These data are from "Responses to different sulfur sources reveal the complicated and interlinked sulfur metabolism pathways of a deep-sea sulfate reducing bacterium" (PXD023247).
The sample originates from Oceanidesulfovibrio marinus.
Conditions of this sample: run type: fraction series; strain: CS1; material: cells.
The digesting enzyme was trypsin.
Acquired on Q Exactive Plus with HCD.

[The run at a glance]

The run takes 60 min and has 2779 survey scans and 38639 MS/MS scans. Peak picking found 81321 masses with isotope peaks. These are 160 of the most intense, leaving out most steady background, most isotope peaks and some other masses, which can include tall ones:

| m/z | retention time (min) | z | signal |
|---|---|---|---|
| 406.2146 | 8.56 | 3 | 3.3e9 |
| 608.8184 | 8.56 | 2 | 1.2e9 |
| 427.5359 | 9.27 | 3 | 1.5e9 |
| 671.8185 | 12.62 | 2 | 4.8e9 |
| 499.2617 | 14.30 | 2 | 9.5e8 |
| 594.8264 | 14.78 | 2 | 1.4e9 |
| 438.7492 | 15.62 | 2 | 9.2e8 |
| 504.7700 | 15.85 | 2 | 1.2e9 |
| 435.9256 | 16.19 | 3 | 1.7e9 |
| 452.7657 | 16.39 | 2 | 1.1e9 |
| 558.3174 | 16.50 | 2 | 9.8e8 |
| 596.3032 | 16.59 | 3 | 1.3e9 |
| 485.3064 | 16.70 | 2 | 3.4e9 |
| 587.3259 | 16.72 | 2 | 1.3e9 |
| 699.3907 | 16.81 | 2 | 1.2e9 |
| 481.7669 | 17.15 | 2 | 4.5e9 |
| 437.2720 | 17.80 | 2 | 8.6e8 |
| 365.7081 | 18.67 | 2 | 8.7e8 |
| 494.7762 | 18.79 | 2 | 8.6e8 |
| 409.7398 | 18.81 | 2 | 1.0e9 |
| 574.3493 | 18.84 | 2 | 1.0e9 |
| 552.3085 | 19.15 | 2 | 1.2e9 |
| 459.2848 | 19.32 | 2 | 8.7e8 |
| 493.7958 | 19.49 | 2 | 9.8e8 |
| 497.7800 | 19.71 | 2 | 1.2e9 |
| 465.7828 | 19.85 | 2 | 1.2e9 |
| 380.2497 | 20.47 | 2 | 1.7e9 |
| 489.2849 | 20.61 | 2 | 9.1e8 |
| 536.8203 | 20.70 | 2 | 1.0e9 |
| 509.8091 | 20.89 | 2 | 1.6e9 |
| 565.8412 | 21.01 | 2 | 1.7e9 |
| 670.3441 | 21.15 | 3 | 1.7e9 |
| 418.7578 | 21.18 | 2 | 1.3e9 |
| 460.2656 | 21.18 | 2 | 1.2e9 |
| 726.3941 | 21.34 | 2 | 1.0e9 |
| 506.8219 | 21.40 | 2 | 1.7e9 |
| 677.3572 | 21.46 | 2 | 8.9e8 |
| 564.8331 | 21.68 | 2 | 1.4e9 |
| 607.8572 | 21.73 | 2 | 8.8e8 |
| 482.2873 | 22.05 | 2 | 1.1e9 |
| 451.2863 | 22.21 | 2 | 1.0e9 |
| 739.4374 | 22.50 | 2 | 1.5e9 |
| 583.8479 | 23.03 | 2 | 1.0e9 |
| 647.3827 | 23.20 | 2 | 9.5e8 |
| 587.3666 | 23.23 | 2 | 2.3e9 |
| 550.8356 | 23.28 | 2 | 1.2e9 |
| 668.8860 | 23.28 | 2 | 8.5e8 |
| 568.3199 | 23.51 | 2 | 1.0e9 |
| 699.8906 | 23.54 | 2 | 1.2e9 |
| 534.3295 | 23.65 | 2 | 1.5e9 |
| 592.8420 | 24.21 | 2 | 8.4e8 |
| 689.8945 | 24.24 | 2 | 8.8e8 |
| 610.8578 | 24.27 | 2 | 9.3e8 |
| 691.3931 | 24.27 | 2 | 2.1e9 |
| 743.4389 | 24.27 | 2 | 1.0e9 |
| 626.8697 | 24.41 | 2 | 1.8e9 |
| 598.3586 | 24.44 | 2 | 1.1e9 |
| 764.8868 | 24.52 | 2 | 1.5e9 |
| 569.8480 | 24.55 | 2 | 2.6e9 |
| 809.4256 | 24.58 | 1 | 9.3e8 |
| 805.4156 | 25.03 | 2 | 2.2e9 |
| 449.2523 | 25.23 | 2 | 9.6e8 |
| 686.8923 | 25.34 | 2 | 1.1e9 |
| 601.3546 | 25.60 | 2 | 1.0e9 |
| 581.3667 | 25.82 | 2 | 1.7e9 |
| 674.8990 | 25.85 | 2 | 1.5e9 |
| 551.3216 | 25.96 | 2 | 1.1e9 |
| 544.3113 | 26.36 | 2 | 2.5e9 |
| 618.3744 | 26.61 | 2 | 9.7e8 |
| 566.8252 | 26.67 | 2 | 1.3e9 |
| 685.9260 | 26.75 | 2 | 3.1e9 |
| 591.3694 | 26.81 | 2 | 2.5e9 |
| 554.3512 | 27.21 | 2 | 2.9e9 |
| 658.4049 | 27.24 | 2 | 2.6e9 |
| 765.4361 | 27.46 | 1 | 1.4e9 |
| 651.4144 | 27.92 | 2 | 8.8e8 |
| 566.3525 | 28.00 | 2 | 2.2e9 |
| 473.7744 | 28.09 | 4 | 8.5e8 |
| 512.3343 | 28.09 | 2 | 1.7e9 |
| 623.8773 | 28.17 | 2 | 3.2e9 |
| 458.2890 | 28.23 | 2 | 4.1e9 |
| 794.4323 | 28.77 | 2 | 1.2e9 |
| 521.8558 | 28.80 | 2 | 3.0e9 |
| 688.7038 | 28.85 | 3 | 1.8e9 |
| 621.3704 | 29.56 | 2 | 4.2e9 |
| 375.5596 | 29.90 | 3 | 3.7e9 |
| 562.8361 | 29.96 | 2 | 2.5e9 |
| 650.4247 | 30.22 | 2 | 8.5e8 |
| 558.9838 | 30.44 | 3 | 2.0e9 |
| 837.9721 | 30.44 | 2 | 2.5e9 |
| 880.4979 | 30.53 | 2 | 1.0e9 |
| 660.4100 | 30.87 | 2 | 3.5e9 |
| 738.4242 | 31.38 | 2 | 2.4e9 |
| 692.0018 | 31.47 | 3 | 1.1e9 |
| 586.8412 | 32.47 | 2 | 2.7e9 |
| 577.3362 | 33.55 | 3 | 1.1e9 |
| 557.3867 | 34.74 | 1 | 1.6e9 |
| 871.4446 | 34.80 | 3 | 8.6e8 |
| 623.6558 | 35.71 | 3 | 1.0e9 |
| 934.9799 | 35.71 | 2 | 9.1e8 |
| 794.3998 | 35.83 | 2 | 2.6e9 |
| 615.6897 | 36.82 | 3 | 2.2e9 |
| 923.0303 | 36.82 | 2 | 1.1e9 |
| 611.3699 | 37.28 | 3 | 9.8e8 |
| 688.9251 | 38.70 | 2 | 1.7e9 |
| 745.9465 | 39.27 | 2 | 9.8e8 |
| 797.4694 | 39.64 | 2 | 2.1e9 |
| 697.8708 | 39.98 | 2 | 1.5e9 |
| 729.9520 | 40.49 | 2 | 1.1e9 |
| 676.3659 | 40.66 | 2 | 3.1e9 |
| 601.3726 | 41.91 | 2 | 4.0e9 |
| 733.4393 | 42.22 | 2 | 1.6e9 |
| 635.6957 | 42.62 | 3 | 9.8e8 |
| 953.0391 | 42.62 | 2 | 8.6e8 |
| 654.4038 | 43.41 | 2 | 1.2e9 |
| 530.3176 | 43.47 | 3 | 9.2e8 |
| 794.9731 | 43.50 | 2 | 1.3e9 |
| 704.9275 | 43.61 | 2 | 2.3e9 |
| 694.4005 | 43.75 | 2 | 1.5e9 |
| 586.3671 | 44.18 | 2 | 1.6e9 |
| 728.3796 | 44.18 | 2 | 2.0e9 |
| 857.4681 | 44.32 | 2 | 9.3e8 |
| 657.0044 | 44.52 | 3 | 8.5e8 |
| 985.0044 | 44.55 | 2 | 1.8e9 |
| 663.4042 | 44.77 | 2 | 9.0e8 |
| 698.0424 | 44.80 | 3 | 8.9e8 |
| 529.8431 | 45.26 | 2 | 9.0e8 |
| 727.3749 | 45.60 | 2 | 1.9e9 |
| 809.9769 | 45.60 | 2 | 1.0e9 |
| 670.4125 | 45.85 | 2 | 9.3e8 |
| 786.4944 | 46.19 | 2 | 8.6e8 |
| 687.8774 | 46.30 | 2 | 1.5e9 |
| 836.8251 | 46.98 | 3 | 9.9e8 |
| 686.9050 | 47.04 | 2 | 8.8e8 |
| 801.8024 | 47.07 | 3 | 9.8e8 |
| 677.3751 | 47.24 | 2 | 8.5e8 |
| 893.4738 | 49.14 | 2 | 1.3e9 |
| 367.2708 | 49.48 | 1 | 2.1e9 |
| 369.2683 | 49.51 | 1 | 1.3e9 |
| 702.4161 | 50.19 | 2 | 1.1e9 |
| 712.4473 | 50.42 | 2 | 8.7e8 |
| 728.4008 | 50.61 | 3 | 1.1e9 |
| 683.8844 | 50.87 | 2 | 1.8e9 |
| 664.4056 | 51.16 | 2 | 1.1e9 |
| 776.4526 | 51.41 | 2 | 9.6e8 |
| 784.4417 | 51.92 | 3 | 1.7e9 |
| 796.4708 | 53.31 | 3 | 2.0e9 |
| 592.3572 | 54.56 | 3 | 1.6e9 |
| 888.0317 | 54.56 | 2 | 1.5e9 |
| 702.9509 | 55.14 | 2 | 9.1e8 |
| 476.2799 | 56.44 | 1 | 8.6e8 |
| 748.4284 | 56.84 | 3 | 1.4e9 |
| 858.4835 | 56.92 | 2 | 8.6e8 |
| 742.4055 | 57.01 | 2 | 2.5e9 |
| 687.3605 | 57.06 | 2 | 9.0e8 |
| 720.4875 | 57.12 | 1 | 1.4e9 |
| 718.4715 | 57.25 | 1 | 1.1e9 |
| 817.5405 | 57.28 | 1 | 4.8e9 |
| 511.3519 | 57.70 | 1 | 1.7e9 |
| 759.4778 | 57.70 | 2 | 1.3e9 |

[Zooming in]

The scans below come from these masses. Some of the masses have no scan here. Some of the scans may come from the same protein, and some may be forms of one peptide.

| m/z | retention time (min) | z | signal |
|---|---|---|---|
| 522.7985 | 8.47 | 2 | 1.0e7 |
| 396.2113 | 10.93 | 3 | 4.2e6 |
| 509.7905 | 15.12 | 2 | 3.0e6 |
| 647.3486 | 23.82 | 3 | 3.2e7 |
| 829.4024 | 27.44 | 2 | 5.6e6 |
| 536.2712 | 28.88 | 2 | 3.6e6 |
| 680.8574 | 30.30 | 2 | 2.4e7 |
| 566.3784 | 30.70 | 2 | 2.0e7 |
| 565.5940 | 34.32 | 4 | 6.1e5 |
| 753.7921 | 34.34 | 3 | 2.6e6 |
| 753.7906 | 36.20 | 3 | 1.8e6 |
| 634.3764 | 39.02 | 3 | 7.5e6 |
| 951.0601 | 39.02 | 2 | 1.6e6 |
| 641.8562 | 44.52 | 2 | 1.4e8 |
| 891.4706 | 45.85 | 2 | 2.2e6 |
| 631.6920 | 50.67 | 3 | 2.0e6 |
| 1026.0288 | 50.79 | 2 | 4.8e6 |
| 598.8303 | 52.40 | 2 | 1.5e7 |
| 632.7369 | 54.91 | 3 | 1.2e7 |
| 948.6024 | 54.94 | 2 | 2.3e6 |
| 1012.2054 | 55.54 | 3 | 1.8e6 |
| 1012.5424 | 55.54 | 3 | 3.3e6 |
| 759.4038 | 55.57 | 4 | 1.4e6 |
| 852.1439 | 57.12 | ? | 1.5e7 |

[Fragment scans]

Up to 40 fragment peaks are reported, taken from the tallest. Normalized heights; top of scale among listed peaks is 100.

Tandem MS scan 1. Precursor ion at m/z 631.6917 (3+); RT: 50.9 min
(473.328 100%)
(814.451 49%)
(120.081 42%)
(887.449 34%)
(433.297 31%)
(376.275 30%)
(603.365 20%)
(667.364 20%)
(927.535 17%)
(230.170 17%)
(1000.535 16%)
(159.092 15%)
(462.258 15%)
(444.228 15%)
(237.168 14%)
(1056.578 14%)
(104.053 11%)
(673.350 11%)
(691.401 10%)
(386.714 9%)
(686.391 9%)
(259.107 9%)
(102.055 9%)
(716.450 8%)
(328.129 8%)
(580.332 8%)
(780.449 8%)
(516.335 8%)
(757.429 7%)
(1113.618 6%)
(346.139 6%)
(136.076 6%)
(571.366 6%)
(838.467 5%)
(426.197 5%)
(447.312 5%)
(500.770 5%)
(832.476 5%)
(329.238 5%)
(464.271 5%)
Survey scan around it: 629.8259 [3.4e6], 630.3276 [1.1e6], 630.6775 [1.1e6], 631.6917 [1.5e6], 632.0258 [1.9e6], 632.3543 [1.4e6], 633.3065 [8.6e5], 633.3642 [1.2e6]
Best hit: [+229.1629]-TMPNVDLLLSM[+15.9949]GK[+229.1629] (99%)
Protein: AsmA domain-containing protein (DQK91_20560, A0A6P1ZA63)
Labelled peaks:
| m/z | ion |
|---|---|
| 104.053 | M immonium |
| 230.170 | tag ion |
| 376.275 | y1 |
| 426.197 | int PNVD |
| 433.297 | y2 |
| 462.258 | b2 |
| 516.335 | y3-CH4SO |
| 580.332 | y3 |
| 603.365 | y4-CH4SO |
| 667.364 | y4 |
| 673.350 | b4 |
| 716.450 | y5-CH4SO |
| 780.449 | y5 |
| 887.449 | b6 |
| 1000.535 | b7 |
| 1113.618 | b8 |

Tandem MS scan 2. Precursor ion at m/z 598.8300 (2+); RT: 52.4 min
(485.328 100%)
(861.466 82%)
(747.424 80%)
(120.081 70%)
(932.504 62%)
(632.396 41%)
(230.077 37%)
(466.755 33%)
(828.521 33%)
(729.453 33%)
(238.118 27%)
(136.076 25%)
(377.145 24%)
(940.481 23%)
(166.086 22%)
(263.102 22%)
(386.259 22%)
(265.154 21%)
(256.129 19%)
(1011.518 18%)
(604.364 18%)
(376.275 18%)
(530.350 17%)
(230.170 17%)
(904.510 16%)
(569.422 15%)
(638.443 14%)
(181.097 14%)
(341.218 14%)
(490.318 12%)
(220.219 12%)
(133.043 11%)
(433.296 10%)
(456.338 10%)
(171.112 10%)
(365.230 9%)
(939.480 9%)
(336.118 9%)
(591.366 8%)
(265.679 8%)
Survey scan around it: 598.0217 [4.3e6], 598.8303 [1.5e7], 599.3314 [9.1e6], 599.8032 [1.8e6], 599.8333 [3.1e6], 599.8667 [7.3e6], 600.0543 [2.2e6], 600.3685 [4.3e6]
Best hit: [+229.1629]-GVVFDNAVF (99%)
Protein: AsmA domain-containing protein (DQK91_20560, A0A6P1ZA63)
Labelled peaks:
| m/z | ion |
|---|---|
| 120.081 | F immonium |
| 166.086 | y1 |
| 171.112 | int AV |
| 230.077 | int DN |
| 230.170 | tag ion |
| 263.102 | int FD |
| 265.154 | y2 |
| 377.145 | int FDN |
| 386.259 | b2 |
| 485.328 | b3 |
| 632.396 | b4 |
| 747.424 | b5 |
| 861.466 | b6 |
| 904.510 | a7 |
| 932.504 | b7 |

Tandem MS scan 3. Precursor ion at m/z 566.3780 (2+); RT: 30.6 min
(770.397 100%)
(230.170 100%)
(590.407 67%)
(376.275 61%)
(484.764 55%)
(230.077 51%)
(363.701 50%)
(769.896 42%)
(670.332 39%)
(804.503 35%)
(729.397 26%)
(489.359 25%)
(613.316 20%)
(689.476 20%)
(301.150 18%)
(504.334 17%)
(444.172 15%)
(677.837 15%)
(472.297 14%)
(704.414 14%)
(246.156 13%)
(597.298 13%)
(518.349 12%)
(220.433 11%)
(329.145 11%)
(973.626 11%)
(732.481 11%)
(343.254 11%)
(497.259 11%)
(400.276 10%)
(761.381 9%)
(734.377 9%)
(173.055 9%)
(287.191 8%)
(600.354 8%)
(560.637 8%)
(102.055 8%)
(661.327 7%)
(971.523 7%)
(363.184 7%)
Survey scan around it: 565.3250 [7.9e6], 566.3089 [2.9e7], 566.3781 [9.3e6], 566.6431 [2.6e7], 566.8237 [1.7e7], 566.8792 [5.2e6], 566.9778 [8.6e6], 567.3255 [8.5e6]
Best hit: [+229.1629]-GITIAAK[+229.1629] (90%)
Protein: Large ribosomal subunit assembly factor BipA (typA, A0A6P1ZH34)
Labelled peaks:
| m/z | ion |
|---|---|
| 230.170 | tag ion |
| 287.191 | b1 |
| 376.275 | y1 |
| 400.276 | b2 |
| 518.349 | y3 |
| 732.481 | y5 |

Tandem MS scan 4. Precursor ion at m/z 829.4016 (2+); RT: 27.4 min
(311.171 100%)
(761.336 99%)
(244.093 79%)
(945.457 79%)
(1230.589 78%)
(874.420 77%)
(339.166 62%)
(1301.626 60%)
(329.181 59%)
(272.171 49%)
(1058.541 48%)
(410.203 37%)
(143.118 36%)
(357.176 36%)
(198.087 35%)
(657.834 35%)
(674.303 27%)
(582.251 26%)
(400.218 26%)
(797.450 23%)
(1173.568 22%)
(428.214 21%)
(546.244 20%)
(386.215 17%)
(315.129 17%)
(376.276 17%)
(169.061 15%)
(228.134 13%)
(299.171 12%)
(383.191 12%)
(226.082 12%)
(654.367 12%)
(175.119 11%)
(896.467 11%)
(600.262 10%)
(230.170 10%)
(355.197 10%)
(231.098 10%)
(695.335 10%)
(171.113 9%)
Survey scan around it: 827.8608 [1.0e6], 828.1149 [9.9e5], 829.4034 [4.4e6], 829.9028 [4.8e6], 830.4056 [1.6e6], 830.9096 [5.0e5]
Best hit: EGGIAGDLALSQC[+57.0215]NPR (99%)
Protein: AsmA domain-containing protein (DQK91_20560, A0A6P1ZA63)
Labelled peaks:
| m/z | ion |
|---|---|
| 143.118 | int GI-CO |
| 169.061 | b2-H2O |
| 171.113 | int GI |
| 175.119 | y1 |
| 226.082 | b3-H2O |
| 228.134 | int GGI |
| 244.093 | b3 |
| 272.171 | y2 |
| 299.171 | int GGIA |
| 329.181 | a4 |
| 339.166 | b4-H2O |
| 357.176 | b4 |
| 386.215 | y3 |
| 400.218 | a5 |
| 410.203 | b5-H2O |
| 428.214 | b5 |
| 546.244 | y4 |
| 582.251 | b7-H2O |
| 600.262 | b7 |
| 674.303 | y5 |
| 695.335 | b8-H2O |
| 761.336 | y6 |
| 874.420 | y7 |
| 945.457 | y8 |
| 1058.541 | y9 |
| 1173.568 | y10 |
| 1230.589 | y11 |
| 1301.626 | y12 |

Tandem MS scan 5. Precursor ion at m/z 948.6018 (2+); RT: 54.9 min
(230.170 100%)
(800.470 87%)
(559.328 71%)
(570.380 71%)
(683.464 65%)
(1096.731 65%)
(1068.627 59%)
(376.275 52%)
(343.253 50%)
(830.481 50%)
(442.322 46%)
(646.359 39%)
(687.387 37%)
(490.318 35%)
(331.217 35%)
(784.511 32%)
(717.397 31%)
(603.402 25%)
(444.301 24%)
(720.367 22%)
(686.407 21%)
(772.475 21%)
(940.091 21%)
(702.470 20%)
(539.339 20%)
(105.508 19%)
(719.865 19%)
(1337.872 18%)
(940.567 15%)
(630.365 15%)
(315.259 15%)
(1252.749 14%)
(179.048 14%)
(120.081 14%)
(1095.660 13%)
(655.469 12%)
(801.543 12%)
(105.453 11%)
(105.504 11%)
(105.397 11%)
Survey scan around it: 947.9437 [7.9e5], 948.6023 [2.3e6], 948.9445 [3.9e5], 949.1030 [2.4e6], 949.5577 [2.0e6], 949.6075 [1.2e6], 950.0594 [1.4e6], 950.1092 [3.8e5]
Best hit: [+229.1629]-TLDAGLPVVVVINK[+229.1629] (99%)
Protein: Large ribosomal subunit assembly factor BipA (typA, A0A6P1ZH34)
Labelled peaks:
| m/z | ion |
|---|---|
| 230.170 | tag ion |
| 331.217 | b1 |
| 376.275 | y1 |
| 444.301 | b2 |
| 490.318 | y2 |
| 559.328 | b3 |
| 603.402 | y3 |
| 630.365 | b4 |
| 687.387 | b5 |
| 702.470 | y4 |
| 772.475 | a6 |
| 784.511 | y5-NH3 |
| 800.470 | b6 |
| 801.543 | y5 |
| 940.091 | precursor-NH3++ |
| 1095.660 | b9 |
| 1096.731 | y8 |
| 1337.872 | y11 |
Probably co-isolated: [+229.1629]-TLSDALPTAIFYK[+229.1629] (2+), giving y2 539.339, b4 646.359, y3 686.407, b5 717.397, b6 830.481, y7 1068.627, y9 1252.749

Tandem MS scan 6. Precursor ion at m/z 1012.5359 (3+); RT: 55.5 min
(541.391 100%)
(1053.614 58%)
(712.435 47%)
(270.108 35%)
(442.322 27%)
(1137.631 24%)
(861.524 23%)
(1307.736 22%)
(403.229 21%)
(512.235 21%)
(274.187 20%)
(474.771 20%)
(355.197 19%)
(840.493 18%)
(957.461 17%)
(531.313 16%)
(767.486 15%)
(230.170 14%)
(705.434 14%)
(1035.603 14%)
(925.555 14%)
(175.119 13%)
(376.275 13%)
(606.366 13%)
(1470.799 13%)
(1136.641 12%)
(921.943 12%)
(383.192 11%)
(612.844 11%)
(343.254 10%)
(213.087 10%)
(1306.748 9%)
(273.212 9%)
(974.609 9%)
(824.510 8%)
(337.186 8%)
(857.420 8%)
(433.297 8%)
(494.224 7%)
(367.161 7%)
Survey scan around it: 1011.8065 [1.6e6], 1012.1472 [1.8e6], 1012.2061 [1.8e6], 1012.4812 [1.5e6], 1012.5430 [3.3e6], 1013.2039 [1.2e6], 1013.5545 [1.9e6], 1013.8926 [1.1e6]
Best hit: [+229.1629]-LEPIEHLYVDC[+57.0215]DEAFLGVVTEK[+229.1629] as its M+1 isotope (99%)
Protein: Large ribosomal subunit assembly factor BipA (typA, A0A6P1ZH34)
Labelled peaks:
| m/z | ion |
|---|---|
| 230.170 | tag ion |
| 343.254 | b1 |
| 376.275 | y1 |
| 474.771 | b6++ |
| 531.313 | b7++ |
| 606.366 | y3 |
| 612.844 | b8++ |
| 705.434 | y4 |
| 857.420 | b12++ |
| 861.524 | y6 |
| 921.943 | b13++ |
| 957.461 | b14++ |
| 974.609 | y7 |

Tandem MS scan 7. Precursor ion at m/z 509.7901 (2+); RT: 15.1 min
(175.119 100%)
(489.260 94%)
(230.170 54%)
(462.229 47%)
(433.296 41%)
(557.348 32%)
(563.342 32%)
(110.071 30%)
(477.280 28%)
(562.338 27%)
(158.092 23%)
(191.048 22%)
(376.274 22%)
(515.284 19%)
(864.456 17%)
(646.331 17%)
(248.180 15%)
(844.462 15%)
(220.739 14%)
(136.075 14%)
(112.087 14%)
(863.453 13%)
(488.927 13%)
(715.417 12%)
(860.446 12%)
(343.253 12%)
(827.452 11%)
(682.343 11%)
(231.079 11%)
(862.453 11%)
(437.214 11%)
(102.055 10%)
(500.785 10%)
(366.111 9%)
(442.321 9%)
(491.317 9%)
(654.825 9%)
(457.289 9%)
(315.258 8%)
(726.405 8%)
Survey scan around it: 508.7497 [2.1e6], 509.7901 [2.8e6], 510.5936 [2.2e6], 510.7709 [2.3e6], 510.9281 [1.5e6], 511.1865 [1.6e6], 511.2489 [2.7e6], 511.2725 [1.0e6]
Best hit: [+229.1629]-VLEDTGR (65%); alternatively [+229.1629]-VLDETGR (20%); alternatively something else (15%)
Protein: AsmA domain-containing protein (DQK91_20560, A0A6P1ZA63), if the peptide is right
Labelled peaks, assuming the first:
| m/z | ion |
|---|---|
| 102.055 | E immonium |
| 112.087 | R-NH3 immonium |
| 158.092 | y1-NH3 |
| 175.119 | y1 |
| 230.170 | tag ion |
| 442.321 | b2 |
| 500.785 | precursor-H2O++ |
| 844.462 | b6 |

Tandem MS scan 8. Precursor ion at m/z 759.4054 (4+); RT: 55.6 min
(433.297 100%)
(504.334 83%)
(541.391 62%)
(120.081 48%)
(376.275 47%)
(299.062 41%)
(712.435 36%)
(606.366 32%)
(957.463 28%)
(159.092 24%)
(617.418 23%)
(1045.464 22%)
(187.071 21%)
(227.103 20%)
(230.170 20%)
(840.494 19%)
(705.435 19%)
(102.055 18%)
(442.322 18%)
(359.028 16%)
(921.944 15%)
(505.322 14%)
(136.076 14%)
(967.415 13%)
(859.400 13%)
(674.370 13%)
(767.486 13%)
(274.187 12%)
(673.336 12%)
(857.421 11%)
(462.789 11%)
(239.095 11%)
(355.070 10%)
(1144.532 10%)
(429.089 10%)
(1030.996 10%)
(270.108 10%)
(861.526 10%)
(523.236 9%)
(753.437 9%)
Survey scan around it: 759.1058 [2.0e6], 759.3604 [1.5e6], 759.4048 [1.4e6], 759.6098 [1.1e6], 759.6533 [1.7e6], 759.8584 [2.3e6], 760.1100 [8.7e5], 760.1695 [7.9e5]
Best hit: [+229.1629]-LEPIEHLYVDC[+57.0215]DEAFLGVVTEK[+229.1629] (90%)
Protein: Large ribosomal subunit assembly factor BipA (typA, A0A6P1ZH34)
Labelled peaks:
| m/z | ion |
|---|---|
| 102.055 | E immonium |
| 120.081 | F immonium |
| 136.076 | Y immonium |
| 230.170 | tag ion |
| 376.275 | y1 |
| 505.322 | y2 |
| 606.366 | y3 |
| 705.435 | y4 |
| 857.421 | b12++ |
| 861.526 | y6 |
| 921.944 | b13++ |
| 957.463 | b14++ |
| 1030.996 | b15++ |

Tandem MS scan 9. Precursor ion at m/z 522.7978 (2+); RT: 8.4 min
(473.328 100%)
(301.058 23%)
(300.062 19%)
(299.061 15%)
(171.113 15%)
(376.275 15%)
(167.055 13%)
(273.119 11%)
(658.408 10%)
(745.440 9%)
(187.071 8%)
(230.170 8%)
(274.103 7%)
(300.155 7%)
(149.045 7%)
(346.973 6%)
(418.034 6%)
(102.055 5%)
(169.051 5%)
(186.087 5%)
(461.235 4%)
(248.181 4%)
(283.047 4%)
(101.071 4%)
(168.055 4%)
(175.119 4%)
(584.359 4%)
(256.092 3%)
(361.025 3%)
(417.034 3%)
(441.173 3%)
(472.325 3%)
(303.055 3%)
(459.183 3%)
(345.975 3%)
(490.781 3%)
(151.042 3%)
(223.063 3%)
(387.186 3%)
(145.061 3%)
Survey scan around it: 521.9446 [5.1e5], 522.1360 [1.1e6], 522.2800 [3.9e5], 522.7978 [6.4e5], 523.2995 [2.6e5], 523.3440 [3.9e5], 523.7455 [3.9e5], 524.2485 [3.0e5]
Best hit: IGESGQPK[+229.1629] (99%)
Protein: Large ribosomal subunit assembly factor BipA (typA, A0A6P1ZH34)
Labelled peaks:
| m/z | ion |
|---|---|
| 101.071 | Q immonium |
| 102.055 | E immonium |
| 145.061 | int SG |
| 171.113 | b2 |
| 186.087 | int GQ |
| 187.071 | int GE |
| 230.170 | tag ion |
| 256.092 | int GES-H2O |
| 273.119 | int SGQ |
| 274.103 | int GES |
| 300.155 | b3 |
| 376.275 | y1 |
| 387.186 | b4 |
| 473.328 | y2 |
| 584.359 | y3-NH3 |
| 658.408 | y4 |
| 745.440 | y5 |

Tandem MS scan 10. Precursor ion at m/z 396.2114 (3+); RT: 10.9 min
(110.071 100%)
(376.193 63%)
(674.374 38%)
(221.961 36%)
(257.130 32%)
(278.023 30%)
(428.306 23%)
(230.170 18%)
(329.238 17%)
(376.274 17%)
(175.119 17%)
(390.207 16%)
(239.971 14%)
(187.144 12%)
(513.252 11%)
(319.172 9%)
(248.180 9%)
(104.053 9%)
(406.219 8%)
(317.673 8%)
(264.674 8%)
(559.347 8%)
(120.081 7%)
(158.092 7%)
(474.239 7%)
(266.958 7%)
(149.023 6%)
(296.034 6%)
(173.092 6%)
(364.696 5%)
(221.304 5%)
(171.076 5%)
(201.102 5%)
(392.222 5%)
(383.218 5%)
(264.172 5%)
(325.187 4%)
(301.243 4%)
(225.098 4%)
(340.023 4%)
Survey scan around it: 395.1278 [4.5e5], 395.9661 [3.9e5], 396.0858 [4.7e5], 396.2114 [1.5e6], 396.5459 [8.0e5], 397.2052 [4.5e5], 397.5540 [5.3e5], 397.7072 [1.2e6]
Best hit: [+229.1629]-VVMDHGSGR (99%)
Protein: AsmA domain-containing protein (DQK91_20560, A0A6P1ZA63)
Labelled peaks:
| m/z | ion |
|---|---|
| 104.053 | M immonium |
| 110.071 | H immonium |
| 158.092 | y1-NH3 |
| 175.119 | y1 |
| 230.170 | tag ion |
| 257.130 | y5++ |
| 301.243 | a1 |
| 319.172 | y3 |
| 329.238 | b1 |
| 376.193 | y4 |
| 390.207 | precursor-H2O+++ |
| 406.219 | b5++ |
| 428.306 | b2 |
| 513.252 | y5 |
| 559.347 | b3 |
| 674.374 | b4 |

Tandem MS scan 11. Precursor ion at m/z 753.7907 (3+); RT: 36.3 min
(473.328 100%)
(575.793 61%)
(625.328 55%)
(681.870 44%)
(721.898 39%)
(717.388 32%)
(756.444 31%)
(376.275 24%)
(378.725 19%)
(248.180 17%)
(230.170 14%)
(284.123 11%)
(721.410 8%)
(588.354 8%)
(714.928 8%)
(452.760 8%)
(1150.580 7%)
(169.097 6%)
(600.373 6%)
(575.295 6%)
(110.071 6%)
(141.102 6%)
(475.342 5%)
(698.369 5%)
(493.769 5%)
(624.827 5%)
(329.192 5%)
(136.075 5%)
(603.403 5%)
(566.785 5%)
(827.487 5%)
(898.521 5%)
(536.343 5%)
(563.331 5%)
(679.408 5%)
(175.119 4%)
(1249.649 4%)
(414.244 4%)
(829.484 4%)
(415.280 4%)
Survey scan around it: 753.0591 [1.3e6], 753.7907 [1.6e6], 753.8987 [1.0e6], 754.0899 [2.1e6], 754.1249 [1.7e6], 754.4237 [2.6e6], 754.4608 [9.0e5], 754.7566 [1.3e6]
Best hit: [+229.1629]-K[+229.1629]LEIEQTGALN[+0.9840]QVK[+229.1629] (85%); alternatively something else (15%)
Protein: AsmA domain-containing protein (DQK91_20560, A0A6P1ZA63)
Labelled peaks:
| m/z | ion |
|---|---|
| 230.170 | tag ion |
| 376.275 | y1 |
| 415.280 | b3++ |
| 475.342 | y2 |
| 536.343 | b5++ |
| 600.373 | b6++ |
| 603.403 | y3 |
| 679.408 | b8++ |
| 714.928 | b9++ |

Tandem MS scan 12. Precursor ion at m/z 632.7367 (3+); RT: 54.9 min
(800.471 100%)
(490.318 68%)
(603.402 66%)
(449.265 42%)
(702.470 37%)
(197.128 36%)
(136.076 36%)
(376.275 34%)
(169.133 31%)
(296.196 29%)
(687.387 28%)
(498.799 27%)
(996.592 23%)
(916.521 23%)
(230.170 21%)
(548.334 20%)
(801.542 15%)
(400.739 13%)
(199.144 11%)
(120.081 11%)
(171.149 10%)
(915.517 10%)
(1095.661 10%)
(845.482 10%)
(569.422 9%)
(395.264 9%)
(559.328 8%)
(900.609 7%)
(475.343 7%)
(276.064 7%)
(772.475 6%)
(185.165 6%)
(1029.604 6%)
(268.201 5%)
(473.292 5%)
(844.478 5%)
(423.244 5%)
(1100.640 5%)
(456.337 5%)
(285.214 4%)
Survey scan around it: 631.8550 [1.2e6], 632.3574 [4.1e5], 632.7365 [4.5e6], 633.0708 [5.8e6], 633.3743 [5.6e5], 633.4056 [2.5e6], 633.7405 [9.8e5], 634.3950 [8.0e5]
The same neutral mass as scan 5, in a different charge state and at about the same time. The peaks in common include scan 5's b5, b6, b9, y1, y2, y3, y4 and y5.
Best hit: [+229.1629]-TLDAGLPVVVVINK[+229.1629] (99%)
Protein: Large ribosomal subunit assembly factor BipA (typA, A0A6P1ZH34)
Labelled peaks:
| m/z | ion |
|---|---|
| 169.133 | int PV-CO |
| 171.149 | int VV-CO |
| 197.128 | int PV |
| 199.144 | int VV |
| 230.170 | tag ion |
| 296.196 | int PVV |
| 376.275 | y1 |
| 395.264 | int PVVV |
| 473.292 | y2-NH3 |
| 490.318 | y2 |
| 559.328 | b3 |
| 603.402 | y3 |
| 687.387 | b5 |
| 702.470 | y4 |
| 772.475 | a6 |
| 800.471 | b6 |
| 801.542 | y5 |
| 900.609 | y6 |
| 996.592 | b8 |
| 1095.661 | b9 |

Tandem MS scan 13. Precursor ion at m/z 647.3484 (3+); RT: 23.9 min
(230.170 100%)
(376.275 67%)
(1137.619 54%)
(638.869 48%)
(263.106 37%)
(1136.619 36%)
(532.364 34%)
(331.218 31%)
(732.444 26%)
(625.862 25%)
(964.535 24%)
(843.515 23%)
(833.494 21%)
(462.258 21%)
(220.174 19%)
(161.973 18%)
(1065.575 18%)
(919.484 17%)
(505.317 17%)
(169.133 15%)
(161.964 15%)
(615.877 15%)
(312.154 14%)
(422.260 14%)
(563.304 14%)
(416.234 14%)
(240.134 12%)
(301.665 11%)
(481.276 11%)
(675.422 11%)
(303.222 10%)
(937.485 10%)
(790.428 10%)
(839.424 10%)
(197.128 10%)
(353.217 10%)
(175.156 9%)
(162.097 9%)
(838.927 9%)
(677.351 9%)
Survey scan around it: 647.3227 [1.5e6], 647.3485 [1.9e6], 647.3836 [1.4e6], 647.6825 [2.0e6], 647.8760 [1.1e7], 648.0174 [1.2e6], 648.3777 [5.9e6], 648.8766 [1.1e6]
Best hit: not identified

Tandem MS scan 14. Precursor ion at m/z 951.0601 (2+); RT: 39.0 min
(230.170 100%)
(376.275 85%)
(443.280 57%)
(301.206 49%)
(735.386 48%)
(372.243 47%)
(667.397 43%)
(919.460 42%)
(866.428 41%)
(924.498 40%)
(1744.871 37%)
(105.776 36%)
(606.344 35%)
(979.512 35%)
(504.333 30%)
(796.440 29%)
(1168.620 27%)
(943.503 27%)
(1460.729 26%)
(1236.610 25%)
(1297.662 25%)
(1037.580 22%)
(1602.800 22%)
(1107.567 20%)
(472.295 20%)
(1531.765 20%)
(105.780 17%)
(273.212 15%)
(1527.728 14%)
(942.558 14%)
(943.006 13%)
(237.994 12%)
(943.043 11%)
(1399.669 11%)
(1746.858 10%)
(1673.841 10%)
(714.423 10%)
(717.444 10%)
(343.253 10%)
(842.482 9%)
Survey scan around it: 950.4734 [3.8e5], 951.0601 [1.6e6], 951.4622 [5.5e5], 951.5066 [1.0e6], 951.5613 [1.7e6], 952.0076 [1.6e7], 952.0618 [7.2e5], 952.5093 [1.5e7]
Best hit: [+229.1629]-LEIEQTGALNQVK[+229.1629] (90%)
Protein: AsmA domain-containing protein (DQK91_20560, A0A6P1ZA63)
Labelled peaks:
| m/z | ion |
|---|---|
| 230.170 | tag ion |
| 343.253 | b1 |
| 376.275 | y1 |
| 472.295 | b2 |
| 714.423 | b4 |
| 717.444 | y4 |
| 842.482 | b5 |
Probably co-isolated: [+229.1629]-AAAYEMIQEYQK[+229.1629] (2+), giving b2 372.243, b3 443.280, y2 504.333, b4 606.344, y3 667.397, b5 735.386, y4 796.440, b6 866.428, y5 924.498, b7 979.512, y6 1037.580, b8 1107.567, y7 1168.620, b9 1236.610, y8 1297.662, b10 1399.669, y9 1460.729, b11 1527.728, y10 1531.765, y11 1602.800

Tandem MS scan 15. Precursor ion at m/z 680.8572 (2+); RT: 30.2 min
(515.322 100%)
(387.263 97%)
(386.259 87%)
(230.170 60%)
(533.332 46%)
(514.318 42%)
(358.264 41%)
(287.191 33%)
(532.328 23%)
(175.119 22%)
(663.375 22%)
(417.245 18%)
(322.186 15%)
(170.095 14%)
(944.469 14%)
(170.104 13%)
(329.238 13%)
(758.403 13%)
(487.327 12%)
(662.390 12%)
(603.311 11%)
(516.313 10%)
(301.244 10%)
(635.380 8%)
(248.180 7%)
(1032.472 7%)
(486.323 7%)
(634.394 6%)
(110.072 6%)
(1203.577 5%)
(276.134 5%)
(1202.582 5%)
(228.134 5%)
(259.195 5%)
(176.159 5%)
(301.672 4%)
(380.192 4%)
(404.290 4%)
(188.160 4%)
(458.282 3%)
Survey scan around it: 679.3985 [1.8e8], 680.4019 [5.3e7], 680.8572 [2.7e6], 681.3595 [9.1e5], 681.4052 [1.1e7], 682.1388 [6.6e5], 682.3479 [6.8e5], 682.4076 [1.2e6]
Best hit: [+229.1629]-VWQDADIER (65%); alternatively something else (35%)
Protein: Uncharacterized protein (E8L03_12365, A0ABX6NGC2), if the peptide is right
Labelled peaks:
| m/z | ion |
|---|---|
| 175.119 | y1 |
| 230.170 | tag ion |
| 301.244 | a1 |
| 329.238 | b1 |
| 417.245 | y3 |
| 487.327 | a2 |
| 515.322 | b2 |
| 603.311 | y5 |
| 758.403 | b4 |
| 944.469 | b6 |
| 1032.472 | y8 |

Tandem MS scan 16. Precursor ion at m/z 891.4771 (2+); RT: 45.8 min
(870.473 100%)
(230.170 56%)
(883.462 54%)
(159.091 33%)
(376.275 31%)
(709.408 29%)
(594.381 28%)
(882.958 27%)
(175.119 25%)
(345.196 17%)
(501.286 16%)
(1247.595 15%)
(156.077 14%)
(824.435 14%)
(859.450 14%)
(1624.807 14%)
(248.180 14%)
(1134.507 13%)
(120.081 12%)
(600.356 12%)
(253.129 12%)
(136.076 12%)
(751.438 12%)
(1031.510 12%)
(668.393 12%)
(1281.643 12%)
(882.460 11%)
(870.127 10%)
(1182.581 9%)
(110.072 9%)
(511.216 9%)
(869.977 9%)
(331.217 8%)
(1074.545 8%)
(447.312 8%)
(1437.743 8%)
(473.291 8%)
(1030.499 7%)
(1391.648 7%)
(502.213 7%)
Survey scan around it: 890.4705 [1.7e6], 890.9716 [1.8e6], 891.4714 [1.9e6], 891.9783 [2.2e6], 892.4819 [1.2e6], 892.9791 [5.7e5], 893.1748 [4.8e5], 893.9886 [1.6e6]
Best hit: [+229.1629]-DGVVSNNDLFLAMR as its M+2 isotope (65%); alternatively something else (35%)
Protein: AsmA domain-containing protein (DQK91_20560, A0A6P1ZA63), if the peptide is right
Labelled peaks:
| m/z | ion |
|---|---|
| 120.081 | F immonium |
| 175.119 | y1 |
| 230.170 | tag ion |
| 345.196 | b1 |
| 473.291 | a3 |
| 501.286 | b3 |
| 600.356 | b4 |
| 1030.499 | b8 |
| 1031.510 | b8 13C |

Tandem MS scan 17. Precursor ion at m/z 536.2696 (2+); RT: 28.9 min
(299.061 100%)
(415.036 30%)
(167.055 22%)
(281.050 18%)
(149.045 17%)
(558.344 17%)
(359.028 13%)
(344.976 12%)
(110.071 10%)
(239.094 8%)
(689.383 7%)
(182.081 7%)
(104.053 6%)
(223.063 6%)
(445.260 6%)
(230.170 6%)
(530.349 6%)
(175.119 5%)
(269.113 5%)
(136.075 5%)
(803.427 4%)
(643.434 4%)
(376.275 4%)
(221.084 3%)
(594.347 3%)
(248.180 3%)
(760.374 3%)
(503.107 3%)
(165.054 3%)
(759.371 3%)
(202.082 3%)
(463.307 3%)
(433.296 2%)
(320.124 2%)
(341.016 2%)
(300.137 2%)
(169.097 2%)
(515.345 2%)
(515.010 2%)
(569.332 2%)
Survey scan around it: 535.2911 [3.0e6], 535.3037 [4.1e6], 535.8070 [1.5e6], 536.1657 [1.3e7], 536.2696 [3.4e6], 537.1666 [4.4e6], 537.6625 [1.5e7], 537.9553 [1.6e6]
Best hit: [+229.1629]-GTGIMNSY (99%)
Protein: Large ribosomal subunit assembly factor BipA (typA, A0A6P1ZH34)
Labelled peaks:
| m/z | ion |
|---|---|
| 104.053 | M immonium |
| 136.075 | Y immonium |
| 182.081 | y1 |
| 230.170 | tag ion |
| 269.113 | y2 |
| 445.260 | b3 |
| 530.349 | a4 |
| 558.344 | b4 |
| 689.383 | b5 |
| 803.427 | b6 |

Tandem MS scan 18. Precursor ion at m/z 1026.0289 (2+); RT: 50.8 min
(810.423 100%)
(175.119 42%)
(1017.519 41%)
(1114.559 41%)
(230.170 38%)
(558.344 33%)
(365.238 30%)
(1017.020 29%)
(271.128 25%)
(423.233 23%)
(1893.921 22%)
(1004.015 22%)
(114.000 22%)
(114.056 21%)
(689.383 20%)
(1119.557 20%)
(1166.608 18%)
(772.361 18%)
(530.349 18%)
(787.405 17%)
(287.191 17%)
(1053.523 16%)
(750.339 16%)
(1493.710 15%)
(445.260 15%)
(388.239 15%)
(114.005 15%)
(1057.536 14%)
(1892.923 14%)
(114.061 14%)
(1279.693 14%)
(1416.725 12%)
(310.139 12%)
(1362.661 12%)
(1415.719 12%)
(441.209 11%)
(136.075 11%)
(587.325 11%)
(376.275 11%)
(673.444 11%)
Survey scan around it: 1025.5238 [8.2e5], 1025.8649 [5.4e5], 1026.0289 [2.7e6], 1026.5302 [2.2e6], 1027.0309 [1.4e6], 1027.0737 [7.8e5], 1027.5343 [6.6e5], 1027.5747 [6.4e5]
Against scan 17, this peptide measures about 979.52 Da heavier. Recurring here: that scan's b3, b4 and b5.
Best hit: [+229.1629]-GTGIMNSYLLGYETFR (99%)
Protein: Large ribosomal subunit assembly factor BipA (typA, A0A6P1ZH34)
Labelled peaks:
| m/z | ion |
|---|---|
| 136.075 | Y immonium |
| 175.119 | y1 |
| 230.170 | tag ion |
| 287.191 | b1 |
| 388.239 | b2 |
| 423.233 | y3 |
| 445.260 | b3 |
| 530.349 | a4 |
| 558.344 | b4 |
| 689.383 | b5 |
| 772.361 | y6 |
| 1017.020 | precursor-H2O++ |
| 1017.519 | precursor-NH3++ |
| 1053.523 | b8 |
| 1166.608 | b9 |
| 1279.693 | b10 |
| 1362.661 | y11 |
| 1493.710 | y12 |

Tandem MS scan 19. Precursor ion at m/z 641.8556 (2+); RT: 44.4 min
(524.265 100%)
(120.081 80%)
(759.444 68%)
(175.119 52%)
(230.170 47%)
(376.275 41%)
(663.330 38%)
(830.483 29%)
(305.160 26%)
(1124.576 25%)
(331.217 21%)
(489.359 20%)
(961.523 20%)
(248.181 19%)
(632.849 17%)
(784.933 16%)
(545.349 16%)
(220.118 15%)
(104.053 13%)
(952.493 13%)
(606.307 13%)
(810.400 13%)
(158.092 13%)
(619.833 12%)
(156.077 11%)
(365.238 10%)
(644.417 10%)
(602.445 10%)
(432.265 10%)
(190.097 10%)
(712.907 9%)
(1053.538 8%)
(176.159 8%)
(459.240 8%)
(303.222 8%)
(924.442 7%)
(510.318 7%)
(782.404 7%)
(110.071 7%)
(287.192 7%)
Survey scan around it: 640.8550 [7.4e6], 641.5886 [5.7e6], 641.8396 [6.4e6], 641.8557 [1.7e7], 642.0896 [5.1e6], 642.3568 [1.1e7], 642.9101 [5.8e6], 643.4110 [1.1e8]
Best hit: [+229.1629]-TTLVDAMFR (99%)
Protein: Large ribosomal subunit assembly factor BipA (typA, A0A6P1ZH34)
Labelled peaks:
| m/z | ion |
|---|---|
| 104.053 | M immonium |
| 120.081 | F immonium |
| 158.092 | y1-NH3 |
| 175.119 | y1 |
| 230.170 | tag ion |
| 303.222 | a1 |
| 305.160 | y2-NH3 |
| 331.217 | b1 |
| 432.265 | b2 |
| 524.265 | y4 |
| 545.349 | b3 |
| 632.849 | precursor-H2O++ |
| 644.417 | b4 |
| 759.444 | b5 |
| 830.483 | b6 |
| 952.493 | y8 |
| 961.523 | b7 |

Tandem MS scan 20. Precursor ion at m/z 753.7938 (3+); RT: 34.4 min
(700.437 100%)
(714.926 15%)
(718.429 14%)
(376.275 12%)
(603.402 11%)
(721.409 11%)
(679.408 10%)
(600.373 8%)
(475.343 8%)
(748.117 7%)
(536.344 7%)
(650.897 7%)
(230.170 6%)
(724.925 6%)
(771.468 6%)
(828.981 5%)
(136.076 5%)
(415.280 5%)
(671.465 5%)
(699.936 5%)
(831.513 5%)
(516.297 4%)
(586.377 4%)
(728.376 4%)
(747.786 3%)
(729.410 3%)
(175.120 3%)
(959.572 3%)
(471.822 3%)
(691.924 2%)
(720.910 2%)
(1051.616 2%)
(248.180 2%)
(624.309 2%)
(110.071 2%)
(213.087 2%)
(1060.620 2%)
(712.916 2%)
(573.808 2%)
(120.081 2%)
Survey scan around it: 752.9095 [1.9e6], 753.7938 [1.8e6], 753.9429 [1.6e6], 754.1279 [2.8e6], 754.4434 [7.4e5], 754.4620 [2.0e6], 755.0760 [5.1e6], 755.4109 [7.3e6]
The same precursor as scan 11, but 2 min earlier. The peaks in common include scan 11's b3++, b5++, b6++, b8++, b9++, y1, y2 and y3.
Best hit: [+229.1629]-K[+229.1629]LEIEQTGALN[+0.9840]QVK[+229.1629] (99%)
Protein: AsmA domain-containing protein (DQK91_20560, A0A6P1ZA63)
Labelled peaks:
| m/z | ion |
|---|---|
| 230.170 | tag ion |
| 376.275 | y1 |
| 415.280 | b3++ |
| 471.822 | b4++ |
| 475.343 | y2 |
| 536.344 | b5++ |
| 586.377 | y3-NH3 |
| 600.373 | b6++ |
| 603.402 | y3 |
| 650.897 | b7++ |
| 679.408 | b8++ |
| 714.926 | b9++ |
| 718.429 | y4 |
| 747.786 | precursor-H2O+++ |
| 748.117 | precursor-NH3+++ |
| 771.468 | b10++ |
| 828.981 | b11++ |
| 831.513 | y5 |
| 959.572 | y7 |
| 1060.620 | y8 |

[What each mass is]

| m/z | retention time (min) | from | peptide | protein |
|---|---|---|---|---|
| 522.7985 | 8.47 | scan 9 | IGESGQPK[+229.1629] | typA |
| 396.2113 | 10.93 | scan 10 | [+229.1629]-VVMDHGSGR | AsmA domain-containing protein (A0A6P1ZA63) |
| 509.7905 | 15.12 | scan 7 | [+229.1629]-VLEDTGR (uncertain) | AsmA domain-containing protein (A0A6P1ZA63), if the peptide is right |
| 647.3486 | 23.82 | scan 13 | unknown | - |
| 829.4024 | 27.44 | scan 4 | EGGIAGDLALSQC[+57.0215]NPR | AsmA domain-containing protein (A0A6P1ZA63) |
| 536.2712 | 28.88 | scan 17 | [+229.1629]-GTGIMNSY | typA |
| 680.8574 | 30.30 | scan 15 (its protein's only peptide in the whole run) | [+229.1629]-VWQDADIER (uncertain) | Uncharacterized protein (A0ABX6NGC2), if the peptide is right (rests on one peptide) |
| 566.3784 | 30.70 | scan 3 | [+229.1629]-GITIAAK[+229.1629] | typA |
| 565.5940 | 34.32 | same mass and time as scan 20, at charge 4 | [+229.1629]-K[+229.1629]LEIEQTGALN[+0.9840]QVK[+229.1629] | AsmA domain-containing protein (A0A6P1ZA63) |
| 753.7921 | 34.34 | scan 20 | [+229.1629]-K[+229.1629]LEIEQTGALN[+0.9840]QVK[+229.1629] | AsmA domain-containing protein (A0A6P1ZA63) |
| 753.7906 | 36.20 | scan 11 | [+229.1629]-K[+229.1629]LEIEQTGALN[+0.9840]QVK[+229.1629] | AsmA domain-containing protein (A0A6P1ZA63) |
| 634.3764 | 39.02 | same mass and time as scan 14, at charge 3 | [+229.1629]-LEIEQTGALNQVK[+229.1629] | AsmA domain-containing protein (A0A6P1ZA63) |
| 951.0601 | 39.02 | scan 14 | [+229.1629]-LEIEQTGALNQVK[+229.1629] | AsmA domain-containing protein (A0A6P1ZA63) |
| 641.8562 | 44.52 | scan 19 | [+229.1629]-TTLVDAMFR | typA |
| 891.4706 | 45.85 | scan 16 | [+229.1629]-DGVVSNNDLFLAMR as its M+2 isotope (uncertain) | AsmA domain-containing protein (A0A6P1ZA63), if the peptide is right |
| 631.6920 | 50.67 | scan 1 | [+229.1629]-TMPNVDLLLSM[+15.9949]GK[+229.1629] | AsmA domain-containing protein (A0A6P1ZA63) |
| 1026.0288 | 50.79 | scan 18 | [+229.1629]-GTGIMNSYLLGYETFR | typA |
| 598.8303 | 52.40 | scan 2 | [+229.1629]-GVVFDNAVF | AsmA domain-containing protein (A0A6P1ZA63) |
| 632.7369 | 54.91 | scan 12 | [+229.1629]-TLDAGLPVVVVINK[+229.1629] | typA |
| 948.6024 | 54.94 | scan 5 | [+229.1629]-TLDAGLPVVVVINK[+229.1629] | typA |
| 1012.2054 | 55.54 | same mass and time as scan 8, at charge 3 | [+229.1629]-LEPIEHLYVDC[+57.0215]DEAFLGVVTEK[+229.1629] | typA |
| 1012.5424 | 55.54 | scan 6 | [+229.1629]-LEPIEHLYVDC[+57.0215]DEAFLGVVTEK[+229.1629] as its M+1 isotope | typA |
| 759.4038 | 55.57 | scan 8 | [+229.1629]-LEPIEHLYVDC[+57.0215]DEAFLGVVTEK[+229.1629] | typA |
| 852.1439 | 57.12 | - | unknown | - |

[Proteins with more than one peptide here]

- Scans 1, 2, 4, 10, 11, 14 and 20: 6 peptides of AsmA domain-containing protein (DQK91_20560, A0A6P1ZA63). These scans cover residues 233-241, 279-287, 306-321, 429-441 and 562-575 of its 744 residues. Scans 7 and 16 may belong here too.
- Scans 3, 5, 6, 8, 9, 12, 17, 18 and 19: 7 peptides of Large ribosomal subunit assembly factor BipA (typA, A0A6P1ZH34). These scans cover residues 20-28, 54-60, 117-130, 240-247, 397-418 and 461-476 of its 609 residues.